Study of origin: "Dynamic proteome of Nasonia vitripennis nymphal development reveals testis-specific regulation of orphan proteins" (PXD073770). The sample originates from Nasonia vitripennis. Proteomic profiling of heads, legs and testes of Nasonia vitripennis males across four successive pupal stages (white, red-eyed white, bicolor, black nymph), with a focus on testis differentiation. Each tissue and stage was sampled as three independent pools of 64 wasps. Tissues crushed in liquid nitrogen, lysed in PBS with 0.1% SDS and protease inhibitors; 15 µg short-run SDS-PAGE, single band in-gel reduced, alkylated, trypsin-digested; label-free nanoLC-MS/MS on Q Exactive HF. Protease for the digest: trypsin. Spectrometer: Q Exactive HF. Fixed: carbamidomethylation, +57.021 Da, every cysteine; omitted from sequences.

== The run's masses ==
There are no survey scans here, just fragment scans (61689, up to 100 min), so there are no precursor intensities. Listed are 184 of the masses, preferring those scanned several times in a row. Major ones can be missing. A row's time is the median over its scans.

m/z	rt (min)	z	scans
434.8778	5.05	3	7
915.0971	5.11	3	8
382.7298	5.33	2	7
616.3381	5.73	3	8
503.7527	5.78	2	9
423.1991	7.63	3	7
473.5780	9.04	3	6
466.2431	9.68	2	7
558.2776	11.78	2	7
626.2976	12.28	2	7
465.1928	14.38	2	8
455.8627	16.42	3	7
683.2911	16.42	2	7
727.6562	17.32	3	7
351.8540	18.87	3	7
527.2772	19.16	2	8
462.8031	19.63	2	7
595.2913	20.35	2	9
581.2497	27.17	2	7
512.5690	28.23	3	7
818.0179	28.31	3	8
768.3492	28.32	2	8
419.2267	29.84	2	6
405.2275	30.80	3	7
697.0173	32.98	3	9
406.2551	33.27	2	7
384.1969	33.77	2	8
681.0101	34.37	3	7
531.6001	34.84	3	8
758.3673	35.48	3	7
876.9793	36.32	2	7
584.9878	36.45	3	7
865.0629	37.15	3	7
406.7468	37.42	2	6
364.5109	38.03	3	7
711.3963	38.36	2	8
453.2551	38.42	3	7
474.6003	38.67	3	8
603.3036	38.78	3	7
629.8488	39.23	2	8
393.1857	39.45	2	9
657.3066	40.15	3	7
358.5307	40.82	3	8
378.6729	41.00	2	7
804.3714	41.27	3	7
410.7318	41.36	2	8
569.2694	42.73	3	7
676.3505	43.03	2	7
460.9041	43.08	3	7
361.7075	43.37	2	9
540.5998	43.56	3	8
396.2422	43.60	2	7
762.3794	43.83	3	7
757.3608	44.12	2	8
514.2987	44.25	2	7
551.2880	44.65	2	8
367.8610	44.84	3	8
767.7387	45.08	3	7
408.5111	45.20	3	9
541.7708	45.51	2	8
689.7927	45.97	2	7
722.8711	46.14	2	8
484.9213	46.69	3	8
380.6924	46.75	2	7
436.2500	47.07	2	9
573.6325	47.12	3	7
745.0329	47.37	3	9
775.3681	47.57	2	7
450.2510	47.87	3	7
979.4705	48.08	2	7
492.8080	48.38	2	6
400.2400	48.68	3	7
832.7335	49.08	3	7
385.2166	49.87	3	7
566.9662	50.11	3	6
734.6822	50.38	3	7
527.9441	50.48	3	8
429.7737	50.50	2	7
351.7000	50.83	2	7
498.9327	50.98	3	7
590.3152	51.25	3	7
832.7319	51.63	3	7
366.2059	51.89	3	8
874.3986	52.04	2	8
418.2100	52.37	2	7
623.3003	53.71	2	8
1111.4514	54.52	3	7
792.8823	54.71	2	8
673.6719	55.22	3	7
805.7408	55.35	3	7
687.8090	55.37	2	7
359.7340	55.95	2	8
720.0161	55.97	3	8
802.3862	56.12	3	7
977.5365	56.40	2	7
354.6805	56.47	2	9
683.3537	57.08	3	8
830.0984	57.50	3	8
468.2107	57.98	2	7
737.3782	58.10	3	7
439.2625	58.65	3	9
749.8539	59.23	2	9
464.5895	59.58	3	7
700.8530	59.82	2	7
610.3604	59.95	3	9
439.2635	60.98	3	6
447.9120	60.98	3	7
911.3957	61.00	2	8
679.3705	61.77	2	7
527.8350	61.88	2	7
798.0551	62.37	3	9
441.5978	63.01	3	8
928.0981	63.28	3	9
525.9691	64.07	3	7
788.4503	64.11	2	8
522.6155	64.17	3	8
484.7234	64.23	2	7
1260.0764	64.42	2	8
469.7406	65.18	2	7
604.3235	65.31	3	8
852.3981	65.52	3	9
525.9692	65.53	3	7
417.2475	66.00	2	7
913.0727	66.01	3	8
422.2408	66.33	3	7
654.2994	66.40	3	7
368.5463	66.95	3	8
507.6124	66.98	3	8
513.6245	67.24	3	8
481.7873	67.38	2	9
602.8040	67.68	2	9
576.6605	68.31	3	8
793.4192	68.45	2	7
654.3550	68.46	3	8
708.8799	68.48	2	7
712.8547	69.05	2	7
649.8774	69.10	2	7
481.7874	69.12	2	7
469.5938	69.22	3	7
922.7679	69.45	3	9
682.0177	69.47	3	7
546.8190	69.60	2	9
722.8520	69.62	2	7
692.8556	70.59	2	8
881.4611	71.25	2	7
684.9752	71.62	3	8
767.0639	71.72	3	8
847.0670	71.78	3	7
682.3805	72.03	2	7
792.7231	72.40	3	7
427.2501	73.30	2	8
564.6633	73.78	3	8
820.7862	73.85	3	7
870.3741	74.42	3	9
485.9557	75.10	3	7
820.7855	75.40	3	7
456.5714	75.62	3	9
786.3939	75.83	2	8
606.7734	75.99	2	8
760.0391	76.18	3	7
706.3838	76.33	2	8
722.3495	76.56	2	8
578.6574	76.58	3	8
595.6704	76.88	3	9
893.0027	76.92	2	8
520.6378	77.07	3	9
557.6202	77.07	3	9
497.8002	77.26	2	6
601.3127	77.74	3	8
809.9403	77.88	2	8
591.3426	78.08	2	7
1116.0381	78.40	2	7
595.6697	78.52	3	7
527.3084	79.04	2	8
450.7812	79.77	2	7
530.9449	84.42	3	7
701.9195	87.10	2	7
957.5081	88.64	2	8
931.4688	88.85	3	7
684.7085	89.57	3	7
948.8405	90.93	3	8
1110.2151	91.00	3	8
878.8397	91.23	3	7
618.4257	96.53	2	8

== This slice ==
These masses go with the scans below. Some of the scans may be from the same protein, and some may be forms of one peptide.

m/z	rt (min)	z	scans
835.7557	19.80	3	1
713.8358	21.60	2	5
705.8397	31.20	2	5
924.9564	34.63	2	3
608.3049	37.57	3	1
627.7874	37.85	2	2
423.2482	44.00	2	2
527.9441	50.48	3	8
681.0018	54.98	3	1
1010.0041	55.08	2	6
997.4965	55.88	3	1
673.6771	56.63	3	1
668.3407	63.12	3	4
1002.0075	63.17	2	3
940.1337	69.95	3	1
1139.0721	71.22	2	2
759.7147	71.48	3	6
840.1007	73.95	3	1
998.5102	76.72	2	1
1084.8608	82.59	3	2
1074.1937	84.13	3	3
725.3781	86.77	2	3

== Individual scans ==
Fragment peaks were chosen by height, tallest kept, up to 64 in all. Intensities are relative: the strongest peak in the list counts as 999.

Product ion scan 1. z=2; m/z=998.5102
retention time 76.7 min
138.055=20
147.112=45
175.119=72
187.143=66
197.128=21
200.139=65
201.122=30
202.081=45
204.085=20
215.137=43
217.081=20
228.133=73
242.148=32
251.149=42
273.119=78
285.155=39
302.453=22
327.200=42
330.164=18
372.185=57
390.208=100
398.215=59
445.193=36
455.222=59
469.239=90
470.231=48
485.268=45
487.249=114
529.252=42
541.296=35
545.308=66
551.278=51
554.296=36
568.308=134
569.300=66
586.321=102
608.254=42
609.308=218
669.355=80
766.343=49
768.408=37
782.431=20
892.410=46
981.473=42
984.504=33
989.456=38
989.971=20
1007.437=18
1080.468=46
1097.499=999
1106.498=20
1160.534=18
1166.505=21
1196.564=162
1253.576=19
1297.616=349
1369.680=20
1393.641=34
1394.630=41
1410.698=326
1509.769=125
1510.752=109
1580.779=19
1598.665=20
Top hit: TISNAVITVPAYFNDSQR, confident, 99%
Protein: a variant or close relative of Heat shock 70 kDa protein cognate 4 (100114493, A0A7M6UWG2)
Ions assigned: y9 at 1097.50 | y11 at 1297.62 | y12 at 1410.70 | y10 at 1196.56 | b6-18 at 568.31 | y13 at 1509.77 | b5 at 487.25 | b6 at 586.32 | y3 at 390.21 | b5-18 at 469.24 | int. SNA at 273.12 | y1 at 175.12 | b6-17 at 569.30 | a2 at 187.14 | int. SNAV at 372.19 | y6 at 766.34 | b5-17 at 470.23 | y9-17 at 1080.47 | int. SN at 202.08 | b2 at 215.14 | int. NAV at 285.16 | int. IS at 201.12 | b2-18 at 197.13 | b8-18 at 782.43 | y14 at 1580.78

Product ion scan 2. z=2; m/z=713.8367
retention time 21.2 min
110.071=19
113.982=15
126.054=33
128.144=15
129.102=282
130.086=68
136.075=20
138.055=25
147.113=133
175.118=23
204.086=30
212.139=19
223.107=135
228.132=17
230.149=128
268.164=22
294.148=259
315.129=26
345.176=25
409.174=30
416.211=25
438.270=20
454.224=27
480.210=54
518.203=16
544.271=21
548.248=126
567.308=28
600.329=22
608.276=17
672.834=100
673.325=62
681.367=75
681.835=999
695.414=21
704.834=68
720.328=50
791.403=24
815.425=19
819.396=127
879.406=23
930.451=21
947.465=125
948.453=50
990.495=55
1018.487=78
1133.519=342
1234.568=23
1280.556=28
Top hit: RFEDATVQADM(ox)K, confident, 99%
Protein: Heat shock 70 kDa protein cognate 4 (100114493, A0A7M6UWG2)
Ions assigned: p-64^2+ at 681.84 | b10 at 1133.52 | y1-18 at 129.10 | y2 at 294.15 | y1 at 147.11 | y2-64 at 230.15 | b7 at 819.40 | b4 at 548.25 | b8 at 947.47 | b9 at 1018.49 | y1-17 at 130.09 | p-18^2+ at 704.83 | a9 at 990.50 | y4 at 480.21 | b6 at 720.33 | y3 at 409.17 | b11 at 1280.56 | int. QAD at 315.13 | y3-64 at 345.18 | y4-64 at 416.21 | a7 at 791.40 | y5-64 at 544.27 | y9-64 at 930.45 | y8-64 at 815.43 | y5 at 608.28

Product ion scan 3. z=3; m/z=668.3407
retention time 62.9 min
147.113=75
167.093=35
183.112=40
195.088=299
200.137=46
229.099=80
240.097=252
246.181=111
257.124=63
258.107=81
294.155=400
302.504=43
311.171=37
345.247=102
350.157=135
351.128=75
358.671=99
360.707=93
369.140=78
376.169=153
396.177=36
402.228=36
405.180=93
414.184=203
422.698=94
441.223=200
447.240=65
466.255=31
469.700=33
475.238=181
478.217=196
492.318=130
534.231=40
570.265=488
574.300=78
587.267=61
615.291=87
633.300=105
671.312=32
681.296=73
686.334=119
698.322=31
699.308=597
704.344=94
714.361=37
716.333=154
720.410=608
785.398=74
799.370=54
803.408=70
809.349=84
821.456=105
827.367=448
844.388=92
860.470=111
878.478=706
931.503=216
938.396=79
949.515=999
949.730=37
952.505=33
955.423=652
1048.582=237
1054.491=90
Top hit: GHVFEEQQVAGTPMFVVK, confident, 99%
Protein: Tr-type G domain-containing protein (A0A7M7G7I0)
Ions assigned: y9 at 949.52 | y8 at 878.48 | b8 at 955.42 | y6 at 720.41 | b6 at 699.31 | b5 at 570.27 | b7 at 827.37 | b3 at 294.16 | b2 at 195.09 | int. EQ-18 at 240.10 | y10 at 1048.58 | y9-18 at 931.50 | b7^2+ at 414.18 | b4 at 441.22 | b8^2+ at 478.22 | int. PMFV at 475.24 | int. PMF at 376.17 | b6^2+ at 350.16 | y4 at 492.32 | y8-18 at 860.47 | y2 at 246.18 | b12-18^2+ at 633.30 | y7 at 821.46 | y3 at 345.25 | y6^2+ at 360.71 | b7-18^2+ at 405.18 | b9 at 1054.49 | b7-18 at 809.35 | int. EQ at 258.11 | int. PM at 229.10 | b8-17 at 938.40 | y1 at 147.11 | b6-18 at 681.30 | int. QQ at 257.12 | a7 at 799.37 | y7-18^2+ at 402.23 | a2 at 167.09 | b8-17^2+ at 469.70 | a6 at 671.31 | y9-18^2+ at 466.26

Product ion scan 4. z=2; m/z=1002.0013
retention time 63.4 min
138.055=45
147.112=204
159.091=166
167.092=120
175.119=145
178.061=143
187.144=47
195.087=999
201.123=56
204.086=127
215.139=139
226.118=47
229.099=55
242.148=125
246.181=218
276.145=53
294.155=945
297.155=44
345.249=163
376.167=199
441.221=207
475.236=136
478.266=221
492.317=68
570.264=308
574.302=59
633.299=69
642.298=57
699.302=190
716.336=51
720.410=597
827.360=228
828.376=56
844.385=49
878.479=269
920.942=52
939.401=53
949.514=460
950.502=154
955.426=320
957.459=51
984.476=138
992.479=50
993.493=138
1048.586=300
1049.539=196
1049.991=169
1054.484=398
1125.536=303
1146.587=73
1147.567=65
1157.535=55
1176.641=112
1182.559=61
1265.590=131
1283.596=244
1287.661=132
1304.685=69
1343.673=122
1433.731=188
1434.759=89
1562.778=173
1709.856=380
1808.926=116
Same neutral mass as scan 3, at another charge. The peaks in common include scan 3's y1, y2, y3, y4, y6, y8, y9 and y10.
Top hit: GHVFEEQQVAGTPMFVVK, probable, 90%
Protein: Tr-type G domain-containing protein (A0A7M7G7I0)
Ions assigned: b2 at 195.09 | b3 at 294.16 | y6 at 720.41 | y9 at 949.51 | b9 at 1054.48 | y15 at 1709.86 | b8 at 955.43 | b5 at 570.26 | b10 at 1125.54 | y10 at 1048.59 | y8 at 878.48 | b12 at 1283.60 | b7 at 827.36 | y2 at 246.18 | b4 at 441.22 | y1 at 147.11 | int. PMF at 376.17 | b6 at 699.30 | y13 at 1433.73 | y14 at 1562.78 | y3 at 345.25 | p-17^2+ at 993.49 | int. PMFV at 475.24 | y12-17 at 1287.66 | b12-18 at 1265.59 | a2 at 167.09 | y16 at 1808.93 | y11 at 1176.64 | b12-18^2+ at 633.30 | y12 at 1304.69 | y4 at 492.32 | b11 at 1182.56 | int. PMFVV at 574.30 | b12^2+ at 642.30 | int. PM at 229.10 | b3-18 at 276.15

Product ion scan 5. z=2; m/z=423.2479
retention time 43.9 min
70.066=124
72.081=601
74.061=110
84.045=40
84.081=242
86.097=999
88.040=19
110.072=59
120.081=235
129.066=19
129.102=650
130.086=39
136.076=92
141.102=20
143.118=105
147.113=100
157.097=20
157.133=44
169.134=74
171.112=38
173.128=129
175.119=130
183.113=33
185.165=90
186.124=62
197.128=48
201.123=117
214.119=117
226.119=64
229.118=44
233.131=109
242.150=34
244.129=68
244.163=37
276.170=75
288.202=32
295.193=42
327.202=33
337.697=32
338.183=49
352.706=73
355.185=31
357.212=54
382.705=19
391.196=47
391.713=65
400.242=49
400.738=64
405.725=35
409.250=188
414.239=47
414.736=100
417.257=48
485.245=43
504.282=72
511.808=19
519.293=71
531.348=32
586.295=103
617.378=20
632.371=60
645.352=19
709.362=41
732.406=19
Top hit: NVKLM(ox)PK, possible, 60%
Protein: tRNA-splicing endonuclease subunit Sen54 N-terminal domain-containing protein (A0A7M6UF57), if the peptide is right
Ions assigned: imm L/I at 86.10 | y1-18 at 129.10 | imm V at 72.08 | imm K-17 at 84.08 | imm P at 70.07 | b2 at 214.12 | y1 at 147.11 | p-17^2+ at 414.74 | y4 at 504.28 | y4-17^2+ at 244.13 | a2 at 186.12 | y5 at 632.37 | p-18^2+ at 414.24 | y3 at 391.20 | y1-17 at 130.09 | y2 at 244.16 | y3-64 at 327.20

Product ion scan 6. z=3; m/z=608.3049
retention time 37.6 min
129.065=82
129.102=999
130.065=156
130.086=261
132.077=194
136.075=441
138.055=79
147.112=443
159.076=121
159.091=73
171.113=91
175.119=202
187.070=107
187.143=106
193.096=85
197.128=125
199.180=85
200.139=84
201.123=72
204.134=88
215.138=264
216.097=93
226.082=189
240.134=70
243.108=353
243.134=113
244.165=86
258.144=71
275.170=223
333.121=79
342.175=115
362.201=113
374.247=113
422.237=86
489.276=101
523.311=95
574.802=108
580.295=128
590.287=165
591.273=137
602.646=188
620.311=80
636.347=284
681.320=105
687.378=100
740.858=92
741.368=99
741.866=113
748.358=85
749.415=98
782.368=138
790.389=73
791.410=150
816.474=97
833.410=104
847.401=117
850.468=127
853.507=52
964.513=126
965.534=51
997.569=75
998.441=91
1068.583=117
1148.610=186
Top hit: NQVAM(ox)NPSNTIFDAKR with an M+1 precursor, confident, 99%
Protein: a variant or close relative of Heat shock 70 kDa protein cognate 4 (100114493, A0A7M6UWG2)
Ions assigned: b2 at 243.11 | y5 at 636.35 | y1 at 175.12 | b2-17 at 226.08 | y10 at 1148.61 | y7 at 850.47 | y8 at 964.51 | b3 at 342.18 | y3 at 374.25 | y10^2+ at 574.80 | y4 at 489.28 | y6 at 749.42 | y13^2+ at 740.86 | int. AM(ox)N at 333.12 | y14^2+ at 790.39

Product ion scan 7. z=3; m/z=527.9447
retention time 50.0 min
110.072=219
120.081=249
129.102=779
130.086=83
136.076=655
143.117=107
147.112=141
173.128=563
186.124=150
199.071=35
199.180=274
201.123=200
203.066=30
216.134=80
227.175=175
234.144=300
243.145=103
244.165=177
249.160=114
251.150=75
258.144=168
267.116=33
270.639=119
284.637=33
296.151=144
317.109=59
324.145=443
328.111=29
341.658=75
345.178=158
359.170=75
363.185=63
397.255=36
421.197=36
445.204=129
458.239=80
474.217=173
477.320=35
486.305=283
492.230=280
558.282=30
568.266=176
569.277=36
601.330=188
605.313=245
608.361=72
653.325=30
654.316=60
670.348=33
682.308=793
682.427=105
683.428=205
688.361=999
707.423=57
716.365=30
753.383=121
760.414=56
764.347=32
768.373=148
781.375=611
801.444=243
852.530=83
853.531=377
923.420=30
Top hit: HWPFNVISDGGKPK, confident, 99%
Protein: Heat shock 70 kDa protein cognate 4 (100114493, A0A7M6UWG2)
Ions assigned: y7 at 688.36 | b5 at 682.31 | y1-18 at 129.10 | b6 at 781.38 | b2 at 324.15 | y5 at 486.31 | imm F at 120.08 | y8 at 801.44 | imm H at 110.07 | y6 at 601.33 | y2 at 244.17 | b4 at 568.27 | int. GK at 186.12 | a2 at 296.15 | y1 at 147.11 | a6 at 753.38 | int. GGK at 243.15 | y1-17 at 130.09 | int. PFNV at 458.24 | b5^2+ at 341.66 | int. PFN at 359.17 | a5 at 654.32 | int. SDGG at 317.11 | b3 at 421.20 | b4^2+ at 284.64 | y7-18 at 670.35 | b6-17 at 764.35 | int. SD at 203.07
Probable co-eluting peptide: SLGITALHIK (2+, m/z 526.83): b2 at 201.12 | b3 at 258.14 | y3 at 397.26 | y6 at 682.43 | y8 at 852.53

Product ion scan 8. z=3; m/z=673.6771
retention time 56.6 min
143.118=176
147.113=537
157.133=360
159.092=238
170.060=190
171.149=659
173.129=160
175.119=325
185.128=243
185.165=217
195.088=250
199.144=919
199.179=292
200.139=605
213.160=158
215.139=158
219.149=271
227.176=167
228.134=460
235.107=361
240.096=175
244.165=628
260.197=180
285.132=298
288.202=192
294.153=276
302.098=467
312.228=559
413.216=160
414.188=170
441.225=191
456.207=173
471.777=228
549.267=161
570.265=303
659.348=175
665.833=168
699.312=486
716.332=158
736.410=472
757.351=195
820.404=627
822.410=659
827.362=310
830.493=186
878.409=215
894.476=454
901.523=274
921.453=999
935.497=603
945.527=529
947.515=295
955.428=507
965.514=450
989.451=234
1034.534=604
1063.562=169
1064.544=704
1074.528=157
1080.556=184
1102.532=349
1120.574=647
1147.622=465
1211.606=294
Relative to scan 3, this peptide measures about 16.01 Da heavier. Shared peaks include that scan's b3, b4, b5, b6, b7, b7^2+, b8 and y1. Moved by the same mass: scan 3's y6 to 736.41, y8 to 894.48, y9 to 965.51.
Top hit: GHVFEEQQVAGTPM(ox)FVVK, probable, 90%
Protein: Tr-type G domain-containing protein (A0A7M7G7I0)
Ions assigned: y1 at 147.11 | b8 at 955.43 | b6 at 699.31 | y6 at 736.41 | y8 at 894.48 | y9 at 965.51 | b7 at 827.36 | b5 at 570.27 | b3 at 294.15 | b2 at 195.09 | b16-18^2+ at 878.41 | b4 at 441.23 | b7^2+ at 414.19 | y3^2+ at 173.13
Probable co-eluting peptide: NLGQIYDQIQR (2+, m/z 674.36): y1 at 175.12 | b2 at 228.13 | b4 at 413.22 | y5 at 659.35 | y6 at 822.41 | y7 at 935.50 | y9 at 1120.57

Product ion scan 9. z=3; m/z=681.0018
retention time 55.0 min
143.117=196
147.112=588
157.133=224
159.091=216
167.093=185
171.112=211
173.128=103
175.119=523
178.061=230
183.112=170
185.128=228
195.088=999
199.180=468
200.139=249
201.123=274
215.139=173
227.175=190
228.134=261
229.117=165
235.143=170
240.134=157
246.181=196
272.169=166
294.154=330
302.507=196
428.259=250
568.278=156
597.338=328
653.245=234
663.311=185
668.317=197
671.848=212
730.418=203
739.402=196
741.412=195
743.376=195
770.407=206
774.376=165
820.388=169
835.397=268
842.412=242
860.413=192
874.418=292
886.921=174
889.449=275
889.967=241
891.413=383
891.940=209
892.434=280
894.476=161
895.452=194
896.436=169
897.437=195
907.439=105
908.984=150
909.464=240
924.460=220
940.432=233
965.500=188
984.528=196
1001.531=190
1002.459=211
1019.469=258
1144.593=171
Top hit: GHVFEEQQVAGTPM(ox)FVVK, carrying a sodium ion in place of a proton (+21.982 Da) at an undetermined site, unlikely, 35%
Protein: Tr-type G domain-containing protein (A0A7M7G7I0), if the peptide is right
Ions assigned: b2 at 195.09 | y1 at 147.11 | b3 at 294.15 | y15^2+ at 874.42 | int. VAG at 228.13 | y2 at 246.18 | y9 at 965.50 | a2 at 167.09 | y8 at 894.48 | y3^2+ at 173.13

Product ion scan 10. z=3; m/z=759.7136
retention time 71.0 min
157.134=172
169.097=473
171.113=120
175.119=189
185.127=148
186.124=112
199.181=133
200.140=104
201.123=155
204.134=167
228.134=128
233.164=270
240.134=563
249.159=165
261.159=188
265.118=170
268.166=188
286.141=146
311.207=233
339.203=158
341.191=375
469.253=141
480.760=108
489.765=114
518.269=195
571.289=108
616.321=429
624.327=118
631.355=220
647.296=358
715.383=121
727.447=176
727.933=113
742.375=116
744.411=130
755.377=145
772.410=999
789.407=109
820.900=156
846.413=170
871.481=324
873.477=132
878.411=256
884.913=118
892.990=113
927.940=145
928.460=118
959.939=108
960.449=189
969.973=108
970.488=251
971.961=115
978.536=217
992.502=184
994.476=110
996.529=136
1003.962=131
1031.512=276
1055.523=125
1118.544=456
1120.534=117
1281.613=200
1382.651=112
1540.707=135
Top hit: APAVGIDLGTTYSCVGVFQHGK, confident, 99%
Protein: Heat shock 70 kDa protein cognate 4 (100114493, A0A7M6UWG2)
Ions assigned: y7 at 772.41 | b3 at 240.13 | b2 at 169.10 | y10 at 1118.54 | y5 at 616.32 | y3 at 341.19 | y8 at 871.48 | y9 at 1031.51 | a4 at 311.21 | b11-18 at 978.54 | y11 at 1281.61 | int. PAV at 268.17 | int. TY at 265.12 | y2 at 204.13 | b4 at 339.20 | int. GID at 286.14 | y7-17 at 755.38 | y4 at 469.25 | b11 at 996.53 | y14 at 1540.71 | int. AVG at 228.13 | y6 at 715.38 | int. AV at 171.11 | y16^2+ at 884.91 | b7 at 624.33 | y2-18 at 186.12 | y12 at 1382.65 | y18^2+ at 969.97

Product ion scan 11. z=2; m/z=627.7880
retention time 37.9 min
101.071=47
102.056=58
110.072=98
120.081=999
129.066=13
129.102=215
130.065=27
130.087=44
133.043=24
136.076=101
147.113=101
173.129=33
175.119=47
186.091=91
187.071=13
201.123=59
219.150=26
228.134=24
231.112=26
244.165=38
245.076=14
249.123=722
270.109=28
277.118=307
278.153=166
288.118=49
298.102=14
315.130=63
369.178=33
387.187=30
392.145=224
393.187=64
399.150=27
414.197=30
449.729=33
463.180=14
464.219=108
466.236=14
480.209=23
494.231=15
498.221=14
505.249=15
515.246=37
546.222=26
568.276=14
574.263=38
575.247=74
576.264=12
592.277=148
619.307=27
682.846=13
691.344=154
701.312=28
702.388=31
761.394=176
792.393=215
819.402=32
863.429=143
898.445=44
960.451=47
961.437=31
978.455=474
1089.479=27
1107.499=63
Top hit: FEDATVQADMK, confident, 99%
Protein: Heat shock 70 kDa protein cognate 4 (100114493, A0A7M6UWG2)
Ions assigned: imm F at 120.08 | a2 at 249.12 | y9 at 978.46 | b2 at 277.12 | b3 at 392.15 | y1-18 at 129.10 | y7 at 792.39 | y2 at 278.15 | y6 at 691.34 | y5 at 592.28 | y8 at 863.43 | y4 at 464.22 | y1 at 147.11 | y5-17 at 575.25 | y10 at 1107.50 | int. QAD at 315.13 | int. TV at 201.12 | imm E at 102.06 | int. DAT at 288.12 | y9-18 at 960.45 | imm Q at 101.07 | y1-17 at 130.09 | y5-18 at 574.26 | int. TV-28 at 173.13 | y9-17 at 961.44 | int. DATV at 387.19 | int. VQAD at 414.20 | int. DAT-18 at 270.11 | y10-18 at 1089.48 | b5-18 at 546.22 | int. VQ at 228.13 | int. ED at 245.08 | b4 at 463.18 | int. DA at 187.07

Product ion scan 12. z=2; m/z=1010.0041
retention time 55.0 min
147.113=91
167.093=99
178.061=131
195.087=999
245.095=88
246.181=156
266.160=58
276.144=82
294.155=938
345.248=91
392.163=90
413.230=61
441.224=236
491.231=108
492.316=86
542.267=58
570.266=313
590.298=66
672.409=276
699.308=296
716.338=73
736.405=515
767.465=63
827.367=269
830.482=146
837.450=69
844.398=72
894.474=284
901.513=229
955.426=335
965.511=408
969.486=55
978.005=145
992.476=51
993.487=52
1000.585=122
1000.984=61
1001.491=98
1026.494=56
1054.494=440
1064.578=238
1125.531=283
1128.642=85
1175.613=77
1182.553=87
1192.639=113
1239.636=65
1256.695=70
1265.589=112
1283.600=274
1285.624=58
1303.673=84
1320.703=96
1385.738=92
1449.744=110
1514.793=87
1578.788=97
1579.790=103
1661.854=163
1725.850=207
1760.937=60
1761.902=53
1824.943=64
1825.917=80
The same neutral mass as scan 8, in a different charge state, but 2 min earlier. Shared peaks include scan 8's b5, b6, b7, b8, y1, y6, y8 and y9.
Top hit: GHVFEEQQVAGTPM(ox)FVVK, confident, 99%
Protein: Tr-type G domain-containing protein (A0A7M7G7I0)
Ions assigned: b2 at 195.09 | b3 at 294.16 | y6 at 736.41 | b9 at 1054.49 | y9 at 965.51 | b8 at 955.43 | b5 at 570.27 | b6 at 699.31 | y8 at 894.47 | b10 at 1125.53 | y6-64 at 672.41 | b12 at 1283.60 | b7 at 827.37 | y10 at 1064.58 | b4 at 441.22 | y9-64 at 901.51 | y15 at 1725.85 | y15-64 at 1661.85 | y2 at 246.18 | y8-64 at 830.48 | p-64^2+ at 978.01 | y10-64 at 1000.59 | y11 at 1192.64 | b12-18 at 1265.59 | y13 at 1449.74 | int. PM(ox)FV at 491.23 | y14 13C at 1579.79 | a2 at 167.09 | p-17^2+ at 1001.49 | y14 at 1578.79 | y12 at 1320.70 | y13-64 at 1385.74 | y1 at 147.11 | y3 at 345.25 | int. PM(ox)F at 392.16 | int. PM(ox) at 245.10 | b11 at 1182.55 | y14-64 at 1514.79 | y4 at 492.32 | y11-64 at 1128.64 | y12-17 at 1303.67 | b3-18 at 276.14 | y11-17 at 1175.61 | y12-64 at 1256.70 | y7 at 837.45 | int. PM(ox)FVV at 590.30 | a4 at 413.23 | a3 at 266.16 | a9 at 1026.49

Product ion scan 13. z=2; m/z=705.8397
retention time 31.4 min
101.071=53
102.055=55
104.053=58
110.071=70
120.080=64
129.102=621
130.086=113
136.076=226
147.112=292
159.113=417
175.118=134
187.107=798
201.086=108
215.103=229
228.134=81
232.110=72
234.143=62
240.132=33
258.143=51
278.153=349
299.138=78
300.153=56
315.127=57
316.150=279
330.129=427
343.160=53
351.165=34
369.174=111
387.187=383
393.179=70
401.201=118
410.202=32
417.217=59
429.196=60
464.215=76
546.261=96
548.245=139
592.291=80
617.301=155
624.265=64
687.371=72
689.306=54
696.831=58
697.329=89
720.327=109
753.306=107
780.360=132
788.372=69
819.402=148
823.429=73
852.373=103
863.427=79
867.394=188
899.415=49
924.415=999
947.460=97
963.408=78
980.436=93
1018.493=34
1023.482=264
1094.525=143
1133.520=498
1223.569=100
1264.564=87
Compared with scan 2, this peptide measures about 15.99 Da lighter. Shared peaks include scan 2's b4, b6, b7, b8, b9, b10 and y1. Shifted by that mass: that scan's b11 to 1264.56, y2 to 278.15, y3 to 393.18, y4 to 464.22.
Top hit: RFEDATVQADMK, probable, 95%
Protein: Heat shock 70 kDa protein cognate 4 (100114493, A0A7M6UWG2)
Ions assigned: y1-18 at 129.10 | b10 at 1133.52 | y2 at 278.15 | y1 at 147.11 | b7 at 819.40 | b4 at 548.25 | b7-18^2+ at 401.20 | y1-17 at 130.09 | b6 at 720.33 | b8 at 947.46 | p-17^2+ at 697.33 | b11 at 1264.56 | y8 at 863.43 | y4 at 464.22 | y3 at 393.18 | b11-17^2+ at 624.27 | imm F at 120.08 | p-18^2+ at 696.83 | imm M at 104.05 | int. QAD at 315.13 | imm E at 102.06 | imm Q at 101.07 | b9 at 1018.49 | b7^2+ at 410.20
Probable co-eluting peptide: SVEAVGSYAENQR (2+, m/z 705.34): y1 at 175.12 | b2 at 187.11 | b3 at 316.15 | b4 at 387.19 | y3 at 417.22 | y4 at 546.26 | y5 at 617.30 | y6 at 780.36 | y7 at 867.39 | y8 at 924.42 | y9 at 1023.48 | y10 at 1094.53 | y11 at 1223.57

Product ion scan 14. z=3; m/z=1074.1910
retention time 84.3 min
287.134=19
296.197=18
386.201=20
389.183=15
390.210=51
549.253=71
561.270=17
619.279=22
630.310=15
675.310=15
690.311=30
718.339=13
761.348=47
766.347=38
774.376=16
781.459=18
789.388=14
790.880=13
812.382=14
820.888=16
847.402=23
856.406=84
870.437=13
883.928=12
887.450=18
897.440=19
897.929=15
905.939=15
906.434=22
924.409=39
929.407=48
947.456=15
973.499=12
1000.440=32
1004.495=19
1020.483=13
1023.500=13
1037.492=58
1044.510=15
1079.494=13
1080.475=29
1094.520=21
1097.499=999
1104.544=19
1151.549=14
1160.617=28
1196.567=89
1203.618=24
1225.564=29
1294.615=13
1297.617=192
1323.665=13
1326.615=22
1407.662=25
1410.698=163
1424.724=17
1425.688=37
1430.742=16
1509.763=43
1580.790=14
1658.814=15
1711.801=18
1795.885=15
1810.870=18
Top hit: MKETAEAYLGMTVTNAVITVPAYFNDSQR, confident, 99%
Protein: Heat shock 70 kDa protein cognate 4 (100114493, A0A7M6UWG2)
Ions assigned: y9 at 1097.50 | y11 at 1297.62 | y12 at 1410.70 | y10 at 1196.57 | b16^2+ at 856.41 | y9^2+ at 549.25 | b9 at 1037.49 | y3 at 390.21 | y7 at 929.41 | b7 at 761.35 | y13 at 1509.76 | b8 at 924.41 | y6 at 766.35 | b13 at 1425.69 | y8 at 1000.44 | b6 at 690.31 | b11 at 1225.56 | y9-17 at 1080.48 | b13-18 at 1407.66 | b16-18^2+ at 847.40 | y5 at 619.28 | b12 at 1326.62 | b17^2+ 13C at 906.43 | b10 at 1094.52 | int. VTNA at 386.20 | int. TNA at 287.13 | b19-17^2+ at 1004.50 | b16 at 1711.80 | b17 at 1810.87 | b5 at 561.27 | b15^2+ at 820.89 | b17^2+ at 905.94 | y16 at 1795.89 | b3 at 389.18 | y14 at 1580.79 | b15-17^2+ at 812.38 | y9-18 at 1079.49

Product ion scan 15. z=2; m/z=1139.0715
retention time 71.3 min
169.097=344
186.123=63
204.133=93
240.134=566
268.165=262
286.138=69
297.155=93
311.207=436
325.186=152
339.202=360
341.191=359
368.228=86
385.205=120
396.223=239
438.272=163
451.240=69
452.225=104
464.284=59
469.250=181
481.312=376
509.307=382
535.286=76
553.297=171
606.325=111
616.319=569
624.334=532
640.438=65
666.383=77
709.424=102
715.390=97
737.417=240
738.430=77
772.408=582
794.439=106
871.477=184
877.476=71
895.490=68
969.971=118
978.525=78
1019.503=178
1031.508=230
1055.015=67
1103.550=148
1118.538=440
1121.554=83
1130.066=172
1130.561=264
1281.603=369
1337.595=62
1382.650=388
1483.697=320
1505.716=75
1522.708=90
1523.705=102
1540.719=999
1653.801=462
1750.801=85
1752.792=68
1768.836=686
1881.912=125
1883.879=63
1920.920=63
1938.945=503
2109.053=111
Same neutral mass as scan 10, at another charge and at about the same time. Shared peaks include that scan's y7, y8, y9, y10, y11, y12, y14 and y18^2+.
Top hit: APAVGIDLGTTYSCVGVFQHGK, confident, 99%
Protein: Heat shock 70 kDa protein cognate 4 (100114493, A0A7M6UWG2)
Ions assigned: y14 at 1540.72 | y16 at 1768.84 | y7 at 772.41 | y5 at 616.32 | b3 at 240.13 | b7 at 624.33 | y18 at 1938.95 | y15 at 1653.80 | y10 at 1118.54 | a4 at 311.21 | y12 at 1382.65 | b6 at 509.31 | a6 at 481.31 | y11 at 1281.60 | b4 at 339.20 | y3 at 341.19 | b2 at 169.10 | y13 at 1483.70 | p-17^2+ at 1130.56 | int. PAV at 268.17 | b8 at 737.42 | b5 at 396.22 | y9 at 1031.51 | y8 at 871.48 | y4 at 469.25 | y19^2+ at 1019.50 | p-18^2+ at 1130.07 | int. PAVGID at 553.30 | int. PAVGI at 438.27 | int. PAVG at 325.19 | y21^2+ at 1103.55 | y17 at 1881.91 | int. VGID at 385.21 | y18^2+ at 969.97 | b7-18 at 606.33 | y20 at 2109.05 | b9 at 794.44 | y4-17 at 452.23 | a8 at 709.42 | y14-18 13C at 1523.71 | y6 at 715.39 | y2 at 204.13 | y14-18 at 1522.71 | a5 at 368.23 | b11-18 at 978.53 | b15 at 1505.72 | b10-18 at 877.48 | int. GID at 286.14 | y4-18 at 451.24 | b10 at 895.49 | y20^2+ at 1055.02 | y18-18 at 1920.92 | y2-18 at 186.12

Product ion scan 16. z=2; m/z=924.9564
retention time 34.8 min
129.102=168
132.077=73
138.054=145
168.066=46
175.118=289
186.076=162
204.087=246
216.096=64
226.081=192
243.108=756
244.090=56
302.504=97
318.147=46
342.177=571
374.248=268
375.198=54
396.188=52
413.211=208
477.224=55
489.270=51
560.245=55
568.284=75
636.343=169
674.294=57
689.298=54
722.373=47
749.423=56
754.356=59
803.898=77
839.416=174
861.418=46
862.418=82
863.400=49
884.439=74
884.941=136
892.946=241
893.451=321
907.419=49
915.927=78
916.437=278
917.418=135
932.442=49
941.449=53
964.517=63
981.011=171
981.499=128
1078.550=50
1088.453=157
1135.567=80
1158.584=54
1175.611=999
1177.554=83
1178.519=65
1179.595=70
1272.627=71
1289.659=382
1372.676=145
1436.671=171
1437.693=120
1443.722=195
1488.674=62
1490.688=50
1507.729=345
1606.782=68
Top hit: NQVAM(ox)NPNNTIFDAKR, confident, 99%
Protein: Heat shock 70 kDa protein cognate 4 (100114493, A0A7M6UWG2)
Ions assigned: y10 at 1175.61 | b2 at 243.11 | b3 at 342.18 | y11 at 1289.66 | y13 at 1507.73 | p-64^2+ 13C at 893.45 | y1 at 175.12 | p-17^2+ at 916.44 | y3 at 374.25 | p-64^2+ at 892.95 | b4 at 413.21 | y13-64 at 1443.72 | b2-17 at 226.08 | y12 at 1436.67 | y5 at 636.34 | p-18^2+ at 915.93 | y14^2+ at 803.90 | y11-17 at 1272.63 | y14 at 1606.78 | int. NT at 216.10 | y8 at 964.52 | y13^2+ at 754.36 | b6 at 674.29 | y6 at 749.42 | b5 at 560.25 | y10-17 at 1158.58 | b4-17 at 396.19 | y4 at 489.27 | y9 at 1078.55 | y13-17 at 1490.69 | int. VAM(ox) at 318.15

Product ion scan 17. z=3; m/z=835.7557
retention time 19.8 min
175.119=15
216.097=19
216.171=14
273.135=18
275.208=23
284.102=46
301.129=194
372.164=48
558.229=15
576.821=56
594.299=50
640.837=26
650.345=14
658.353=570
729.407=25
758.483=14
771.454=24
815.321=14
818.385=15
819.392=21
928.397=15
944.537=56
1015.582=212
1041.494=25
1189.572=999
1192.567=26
Top hit: unknown

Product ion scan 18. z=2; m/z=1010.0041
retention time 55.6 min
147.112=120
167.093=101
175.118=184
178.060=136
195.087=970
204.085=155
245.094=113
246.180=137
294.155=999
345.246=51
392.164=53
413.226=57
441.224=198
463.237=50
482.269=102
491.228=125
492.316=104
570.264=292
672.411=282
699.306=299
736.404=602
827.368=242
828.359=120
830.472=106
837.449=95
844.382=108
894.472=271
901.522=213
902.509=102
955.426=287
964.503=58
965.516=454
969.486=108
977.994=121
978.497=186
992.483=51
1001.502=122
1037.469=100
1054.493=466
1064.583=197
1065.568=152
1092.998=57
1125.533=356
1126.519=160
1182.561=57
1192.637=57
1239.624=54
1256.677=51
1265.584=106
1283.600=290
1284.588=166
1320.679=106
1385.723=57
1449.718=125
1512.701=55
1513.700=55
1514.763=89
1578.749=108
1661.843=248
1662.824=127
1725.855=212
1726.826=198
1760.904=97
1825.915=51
Same precursor as scan 12. The peaks in common include scan 12's y7, y8, y9, y10, y11, y12, y13 and y15.
Top hit: GHVFEEQQVAGTPM(ox)FVVK, confident, 99%
Protein: Tr-type G domain-containing protein (A0A7M7G7I0)
Ions assigned: b3 at 294.16 | b2 at 195.09 | y6 at 736.40 | b9 at 1054.49 | y9 at 965.52 | b10 at 1125.53 | b6 at 699.31 | b5 at 570.26 | b12 at 1283.60 | b8 at 955.43 | y6-64 at 672.41 | y8 at 894.47 | y15-64 at 1661.84 | b7 at 827.37 | y15 at 1725.86 | b4 at 441.22 | y10 at 1064.58 | y2 at 246.18 | int. PM(ox)FV at 491.23 | y13 at 1449.72 | p-17^2+ at 1001.50 | y1 at 147.11 | int. PM(ox) at 245.09 | b12-18 at 1265.58 | y12 at 1320.68 | y8-64 at 830.47 | y4 at 492.32 | a2 at 167.09 | b9-17 at 1037.47 | y7 at 837.45 | a4 at 413.23 | b11 at 1182.56 | y11 at 1192.64 | int. PM(ox)F at 392.16 | y3 at 345.25

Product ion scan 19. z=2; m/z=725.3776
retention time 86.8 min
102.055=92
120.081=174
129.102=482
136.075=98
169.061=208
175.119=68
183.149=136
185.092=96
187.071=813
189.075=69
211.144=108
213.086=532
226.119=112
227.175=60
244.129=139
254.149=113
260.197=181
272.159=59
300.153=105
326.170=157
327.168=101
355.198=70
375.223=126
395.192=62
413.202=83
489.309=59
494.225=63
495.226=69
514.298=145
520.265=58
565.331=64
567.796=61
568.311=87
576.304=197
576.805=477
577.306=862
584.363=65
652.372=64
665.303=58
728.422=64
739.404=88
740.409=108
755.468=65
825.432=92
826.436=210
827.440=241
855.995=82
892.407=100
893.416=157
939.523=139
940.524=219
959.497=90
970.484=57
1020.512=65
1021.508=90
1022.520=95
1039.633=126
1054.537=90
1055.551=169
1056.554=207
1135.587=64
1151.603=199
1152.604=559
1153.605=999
Top hit: EGLPDLSSYLDKL, probable, 90%
Protein: Tr-type G domain-containing protein (A0A7M7G7I0)
Ions assigned: b2 at 187.07 | b2-18 at 169.06 | y2 at 260.20 | y3 at 375.22 | b3 at 300.15 | imm Y at 136.08 | a1 at 102.06 | y7 at 825.43 | b5-18 at 494.23 | a3 at 272.16

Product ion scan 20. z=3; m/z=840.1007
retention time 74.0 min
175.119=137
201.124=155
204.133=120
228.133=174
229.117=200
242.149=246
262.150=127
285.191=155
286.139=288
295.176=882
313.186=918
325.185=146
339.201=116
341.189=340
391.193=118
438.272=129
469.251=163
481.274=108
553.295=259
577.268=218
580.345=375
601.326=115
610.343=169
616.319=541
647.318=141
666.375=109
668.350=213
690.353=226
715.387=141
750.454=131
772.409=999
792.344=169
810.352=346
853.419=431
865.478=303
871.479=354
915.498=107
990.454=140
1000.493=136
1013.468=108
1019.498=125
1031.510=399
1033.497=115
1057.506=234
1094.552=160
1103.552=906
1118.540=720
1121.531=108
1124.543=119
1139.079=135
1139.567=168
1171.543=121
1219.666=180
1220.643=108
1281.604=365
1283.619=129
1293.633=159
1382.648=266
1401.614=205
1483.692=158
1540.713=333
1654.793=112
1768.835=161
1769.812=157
Compared with scan 15, this peptide measures about 241.15 Da heavier. The peaks in common include scan 15's y10, y11, y12, y13, y14, y16, y19^2+ and y21^2+. Shifted by that mass: scan 15's b3 to 481.27 (b5 here), b4 to 580.35 (b6 here), b6 to 750.45 (b8 here), b7 to 865.48 (b9 here).
Top hit: (ac)-AKAPAVGIDLGTTYSCVGVFQHGK, confident, 99%
Protein: Heat shock 70 kDa protein cognate 4 (100114493, A0A7M6UWG2)
Ions assigned: y7 at 772.41 | b3 at 313.19 | y21^2+ at 1103.55 | b3-18 at 295.18 | y10 at 1118.54 | y5 at 616.32 | y9 at 1031.51 | b6 at 580.35 | y11 at 1281.60 | y8 at 871.48 | y3 at 341.19 | y14 at 1540.71 | b9 at 865.48 | int. GID at 286.14 | y12 at 1382.65 | int. PAVGID at 553.30 | b2 at 242.15 | int. ID at 229.12 | b13-18 at 1219.67 | int. AVG at 228.13 | b13-18^2+ at 610.34 | y4 at 469.25 | y16 at 1768.84 | y21-18^2+ at 1094.55 | y13 at 1483.69 | int. ID-28 at 201.12 | a3 at 285.19 | int. PAVG at 325.19 | y6 at 715.39 | y22^2+ at 1139.08 | b8 at 750.45 | int. PAVGI at 438.27 | y19^2+ at 1019.50 | y2 at 204.13 | int. APAV at 339.20 | b13-17 at 1220.64 | b5 at 481.27

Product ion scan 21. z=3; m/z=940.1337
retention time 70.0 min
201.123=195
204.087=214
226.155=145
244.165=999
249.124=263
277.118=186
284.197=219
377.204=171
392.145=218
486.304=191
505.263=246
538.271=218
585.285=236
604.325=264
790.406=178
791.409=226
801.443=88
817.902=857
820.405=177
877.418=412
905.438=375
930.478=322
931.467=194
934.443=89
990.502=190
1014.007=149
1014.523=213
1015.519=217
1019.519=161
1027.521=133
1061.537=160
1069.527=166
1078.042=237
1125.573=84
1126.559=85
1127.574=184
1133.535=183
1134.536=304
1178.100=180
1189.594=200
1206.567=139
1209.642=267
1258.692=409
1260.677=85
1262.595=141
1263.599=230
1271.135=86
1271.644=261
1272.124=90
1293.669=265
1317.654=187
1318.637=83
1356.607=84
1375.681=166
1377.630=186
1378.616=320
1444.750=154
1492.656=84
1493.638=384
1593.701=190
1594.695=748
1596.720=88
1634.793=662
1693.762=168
Top hit: FEDATVQADMKHWPFNVISDGGKPK with an M+1 precursor, confident, 99%
Protein: Heat shock 70 kDa protein cognate 4 (100114493, A0A7M6UWG2)
Ions assigned: y2 at 244.17 | y12 at 1258.69 | a2 at 249.12 | y23^2+ 13C at 1271.64 | y19^2+ at 1078.04 | y14^2+ at 791.41 | b3 at 392.15 | y5 at 486.30 | b2 at 277.12 | y20^2+ at 1127.57 | y21^2+ at 1178.10 | y19-17^2+ at 1069.53 | y13 at 1444.75 | y18^2+ at 1014.01 | y2-18 at 226.16 | y8 at 801.44 | y23^2+ at 1271.14

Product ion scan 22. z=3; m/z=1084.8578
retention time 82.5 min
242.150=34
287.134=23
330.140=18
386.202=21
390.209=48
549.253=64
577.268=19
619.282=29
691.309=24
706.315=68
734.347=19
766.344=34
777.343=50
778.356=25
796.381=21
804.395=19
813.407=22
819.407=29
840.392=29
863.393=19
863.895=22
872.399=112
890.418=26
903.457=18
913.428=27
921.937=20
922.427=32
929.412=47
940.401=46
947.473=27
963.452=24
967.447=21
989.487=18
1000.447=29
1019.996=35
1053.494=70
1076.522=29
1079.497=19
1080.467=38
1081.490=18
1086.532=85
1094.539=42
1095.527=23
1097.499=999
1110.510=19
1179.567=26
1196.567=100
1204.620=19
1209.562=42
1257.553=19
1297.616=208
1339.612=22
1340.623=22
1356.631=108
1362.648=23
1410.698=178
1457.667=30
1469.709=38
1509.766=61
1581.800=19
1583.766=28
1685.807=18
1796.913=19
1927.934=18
Against scan 14, the neutral mass is about 32.00 Da heavier. Recurring here: scan 14's y7, y8, y9, y9^2+, y10, y11, y12 and y13. Moved by the same mass, divided by the ion's charge: scan 14's b11 to 1257.55, b13 to 1457.67, b16^2+ to 872.40, b17^2+ to 921.94.
Top hit: M(ox)KETAEAYLGM(ox)TVTNAVITVPAYFNDSQR, confident, 99%
Protein: Heat shock 70 kDa protein cognate 4 (100114493, A0A7M6UWG2)
Ions assigned: y9 at 1097.50 | y11 at 1297.62 | y12 at 1410.70 | b16^2+ at 872.40 | y10 at 1196.57 | b9 at 1053.49 | b6 at 706.32 | y9^2+ at 549.25 | y13 at 1509.77 | b7 at 777.34 | y3 at 390.21 | y7 at 929.41 | b8 at 940.40 | y9-17 at 1080.47 | b19-18^2+ at 1020.00 | y6 at 766.34 | b13 at 1457.67 | y5 at 619.28 | y8 at 1000.45 | b17-17^2+ at 913.43 | int. TNA at 287.13 | b16-17^2+ at 863.90 | int. VTNA at 386.20 | b17^2+ at 921.94 | b10 at 1110.51 | b11 at 1257.55 | b16-18^2+ at 863.39 | b5 at 577.27 | y9-18 at 1079.50 | b9-64 at 989.49

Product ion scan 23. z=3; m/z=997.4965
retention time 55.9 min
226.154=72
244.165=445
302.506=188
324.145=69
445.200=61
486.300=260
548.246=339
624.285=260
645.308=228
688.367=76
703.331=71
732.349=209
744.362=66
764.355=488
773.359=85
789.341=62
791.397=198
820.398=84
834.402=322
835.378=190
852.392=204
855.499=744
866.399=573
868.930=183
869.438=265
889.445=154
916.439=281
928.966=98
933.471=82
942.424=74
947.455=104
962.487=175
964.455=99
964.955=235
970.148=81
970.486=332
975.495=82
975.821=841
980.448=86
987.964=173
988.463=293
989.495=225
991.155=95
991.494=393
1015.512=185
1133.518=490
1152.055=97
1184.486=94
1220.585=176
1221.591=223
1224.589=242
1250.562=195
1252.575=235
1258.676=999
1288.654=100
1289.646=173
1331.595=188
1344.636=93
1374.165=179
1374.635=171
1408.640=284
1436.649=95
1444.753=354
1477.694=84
Top hit: RFEDATVQADM(ox)KHWPFNVISDGGKPK with an M+1 precursor, probable, 90%
Protein: Heat shock 70 kDa protein cognate 4 (100114493, A0A7M6UWG2)
Ions assigned: y12 at 1258.68 | p-64^3+ at 975.82 | b14^2+ at 866.40 | b10 at 1133.52 | b13-18^2+ at 764.36 | y2 at 244.17 | p-17^3+ at 991.49 | y13 at 1444.75 | b4 at 548.25 | b16^2+ at 988.46 | b12 at 1408.64 | y5 at 486.30 | b21^2+ at 1252.58 | y22^2+ at 1221.59 | y14^2+ at 791.40 | b8 at 947.46 | y16^2+ at 928.97 | p-18^3+ at 991.16 | b13^2+ at 773.36 | y7 at 688.37 | y2-18 at 226.15 | int. HW at 324.15

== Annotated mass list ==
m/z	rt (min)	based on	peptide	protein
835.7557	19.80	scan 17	no label	-
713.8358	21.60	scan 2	RFEDATVQADM(ox)K	Heat shock 70 kDa protein cognate 4 (A0A7M6UWG2)
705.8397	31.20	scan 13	RFEDATVQADMK	Heat shock 70 kDa protein cognate 4 (A0A7M6UWG2)
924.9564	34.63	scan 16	NQVAM(ox)NPNNTIFDAKR	Heat shock 70 kDa protein cognate 4 (A0A7M6UWG2)
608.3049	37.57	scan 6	NQVAM(ox)NPSNTIFDAKR with an M+1 precursor	a variant or close relative of Heat shock 70 kDa protein cognate 4 (A0A7M6UWG2)
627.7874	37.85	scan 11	FEDATVQADMK	Heat shock 70 kDa protein cognate 4 (A0A7M6UWG2)
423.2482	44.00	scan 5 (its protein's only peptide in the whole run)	NVKLM(ox)PK (uncertain)	tRNA-splicing endonuclease subunit Sen54 N-terminal domain-containing protein (A0A7M6UF57), if the peptide is right (rests on one peptide)
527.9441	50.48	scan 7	HWPFNVISDGGKPK	Heat shock 70 kDa protein cognate 4 (A0A7M6UWG2)
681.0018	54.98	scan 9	GHVFEEQQVAGTPM(ox)FVVK with a sodium ion in place of a proton (+21.982 Da) (unlocalised) (only a guess)	Tr-type G domain-containing protein (A0A7M7G7I0), if the peptide is right
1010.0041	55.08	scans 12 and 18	GHVFEEQQVAGTPM(ox)FVVK	Tr-type G domain-containing protein (A0A7M7G7I0)
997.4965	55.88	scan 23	RFEDATVQADM(ox)KHWPFNVISDGGKPK with an M+1 precursor	Heat shock 70 kDa protein cognate 4 (A0A7M6UWG2)
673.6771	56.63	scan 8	GHVFEEQQVAGTPM(ox)FVVK	Tr-type G domain-containing protein (A0A7M7G7I0)
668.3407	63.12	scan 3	GHVFEEQQVAGTPMFVVK	Tr-type G domain-containing protein (A0A7M7G7I0)
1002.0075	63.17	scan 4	GHVFEEQQVAGTPMFVVK	Tr-type G domain-containing protein (A0A7M7G7I0)
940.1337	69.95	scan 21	FEDATVQADMKHWPFNVISDGGKPK with an M+1 precursor	Heat shock 70 kDa protein cognate 4 (A0A7M6UWG2)
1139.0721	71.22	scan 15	APAVGIDLGTTYSCVGVFQHGK	Heat shock 70 kDa protein cognate 4 (A0A7M6UWG2)
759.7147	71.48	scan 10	APAVGIDLGTTYSCVGVFQHGK	Heat shock 70 kDa protein cognate 4 (A0A7M6UWG2)
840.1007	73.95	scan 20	(ac)-AKAPAVGIDLGTTYSCVGVFQHGK	Heat shock 70 kDa protein cognate 4 (A0A7M6UWG2)
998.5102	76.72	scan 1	TISNAVITVPAYFNDSQR	a variant or close relative of Heat shock 70 kDa protein cognate 4 (A0A7M6UWG2)
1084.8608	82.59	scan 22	M(ox)KETAEAYLGM(ox)TVTNAVITVPAYFNDSQR	Heat shock 70 kDa protein cognate 4 (A0A7M6UWG2)
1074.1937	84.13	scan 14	MKETAEAYLGMTVTNAVITVPAYFNDSQR	Heat shock 70 kDa protein cognate 4 (A0A7M6UWG2)
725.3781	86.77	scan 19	EGLPDLSSYLDKL	Tr-type G domain-containing protein (A0A7M7G7I0)

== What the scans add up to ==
- Scans 1, 2, 6, 7, 10, 11, 13, 14, 15, 16, 20, 21, 22 and 23: 11 peptides of Heat shock 70 kDa protein cognate 4 (100114493, A0A7M6UWG2) or of its close relatives.
- Scans 3, 4, 8, 12, 18 and 19: 2 peptides of Tr-type G domain-containing protein (A0A7M7G7I0). These scans cover residues 754-771 and 832-844 of its 844 residues. Scan 9 may belong here too.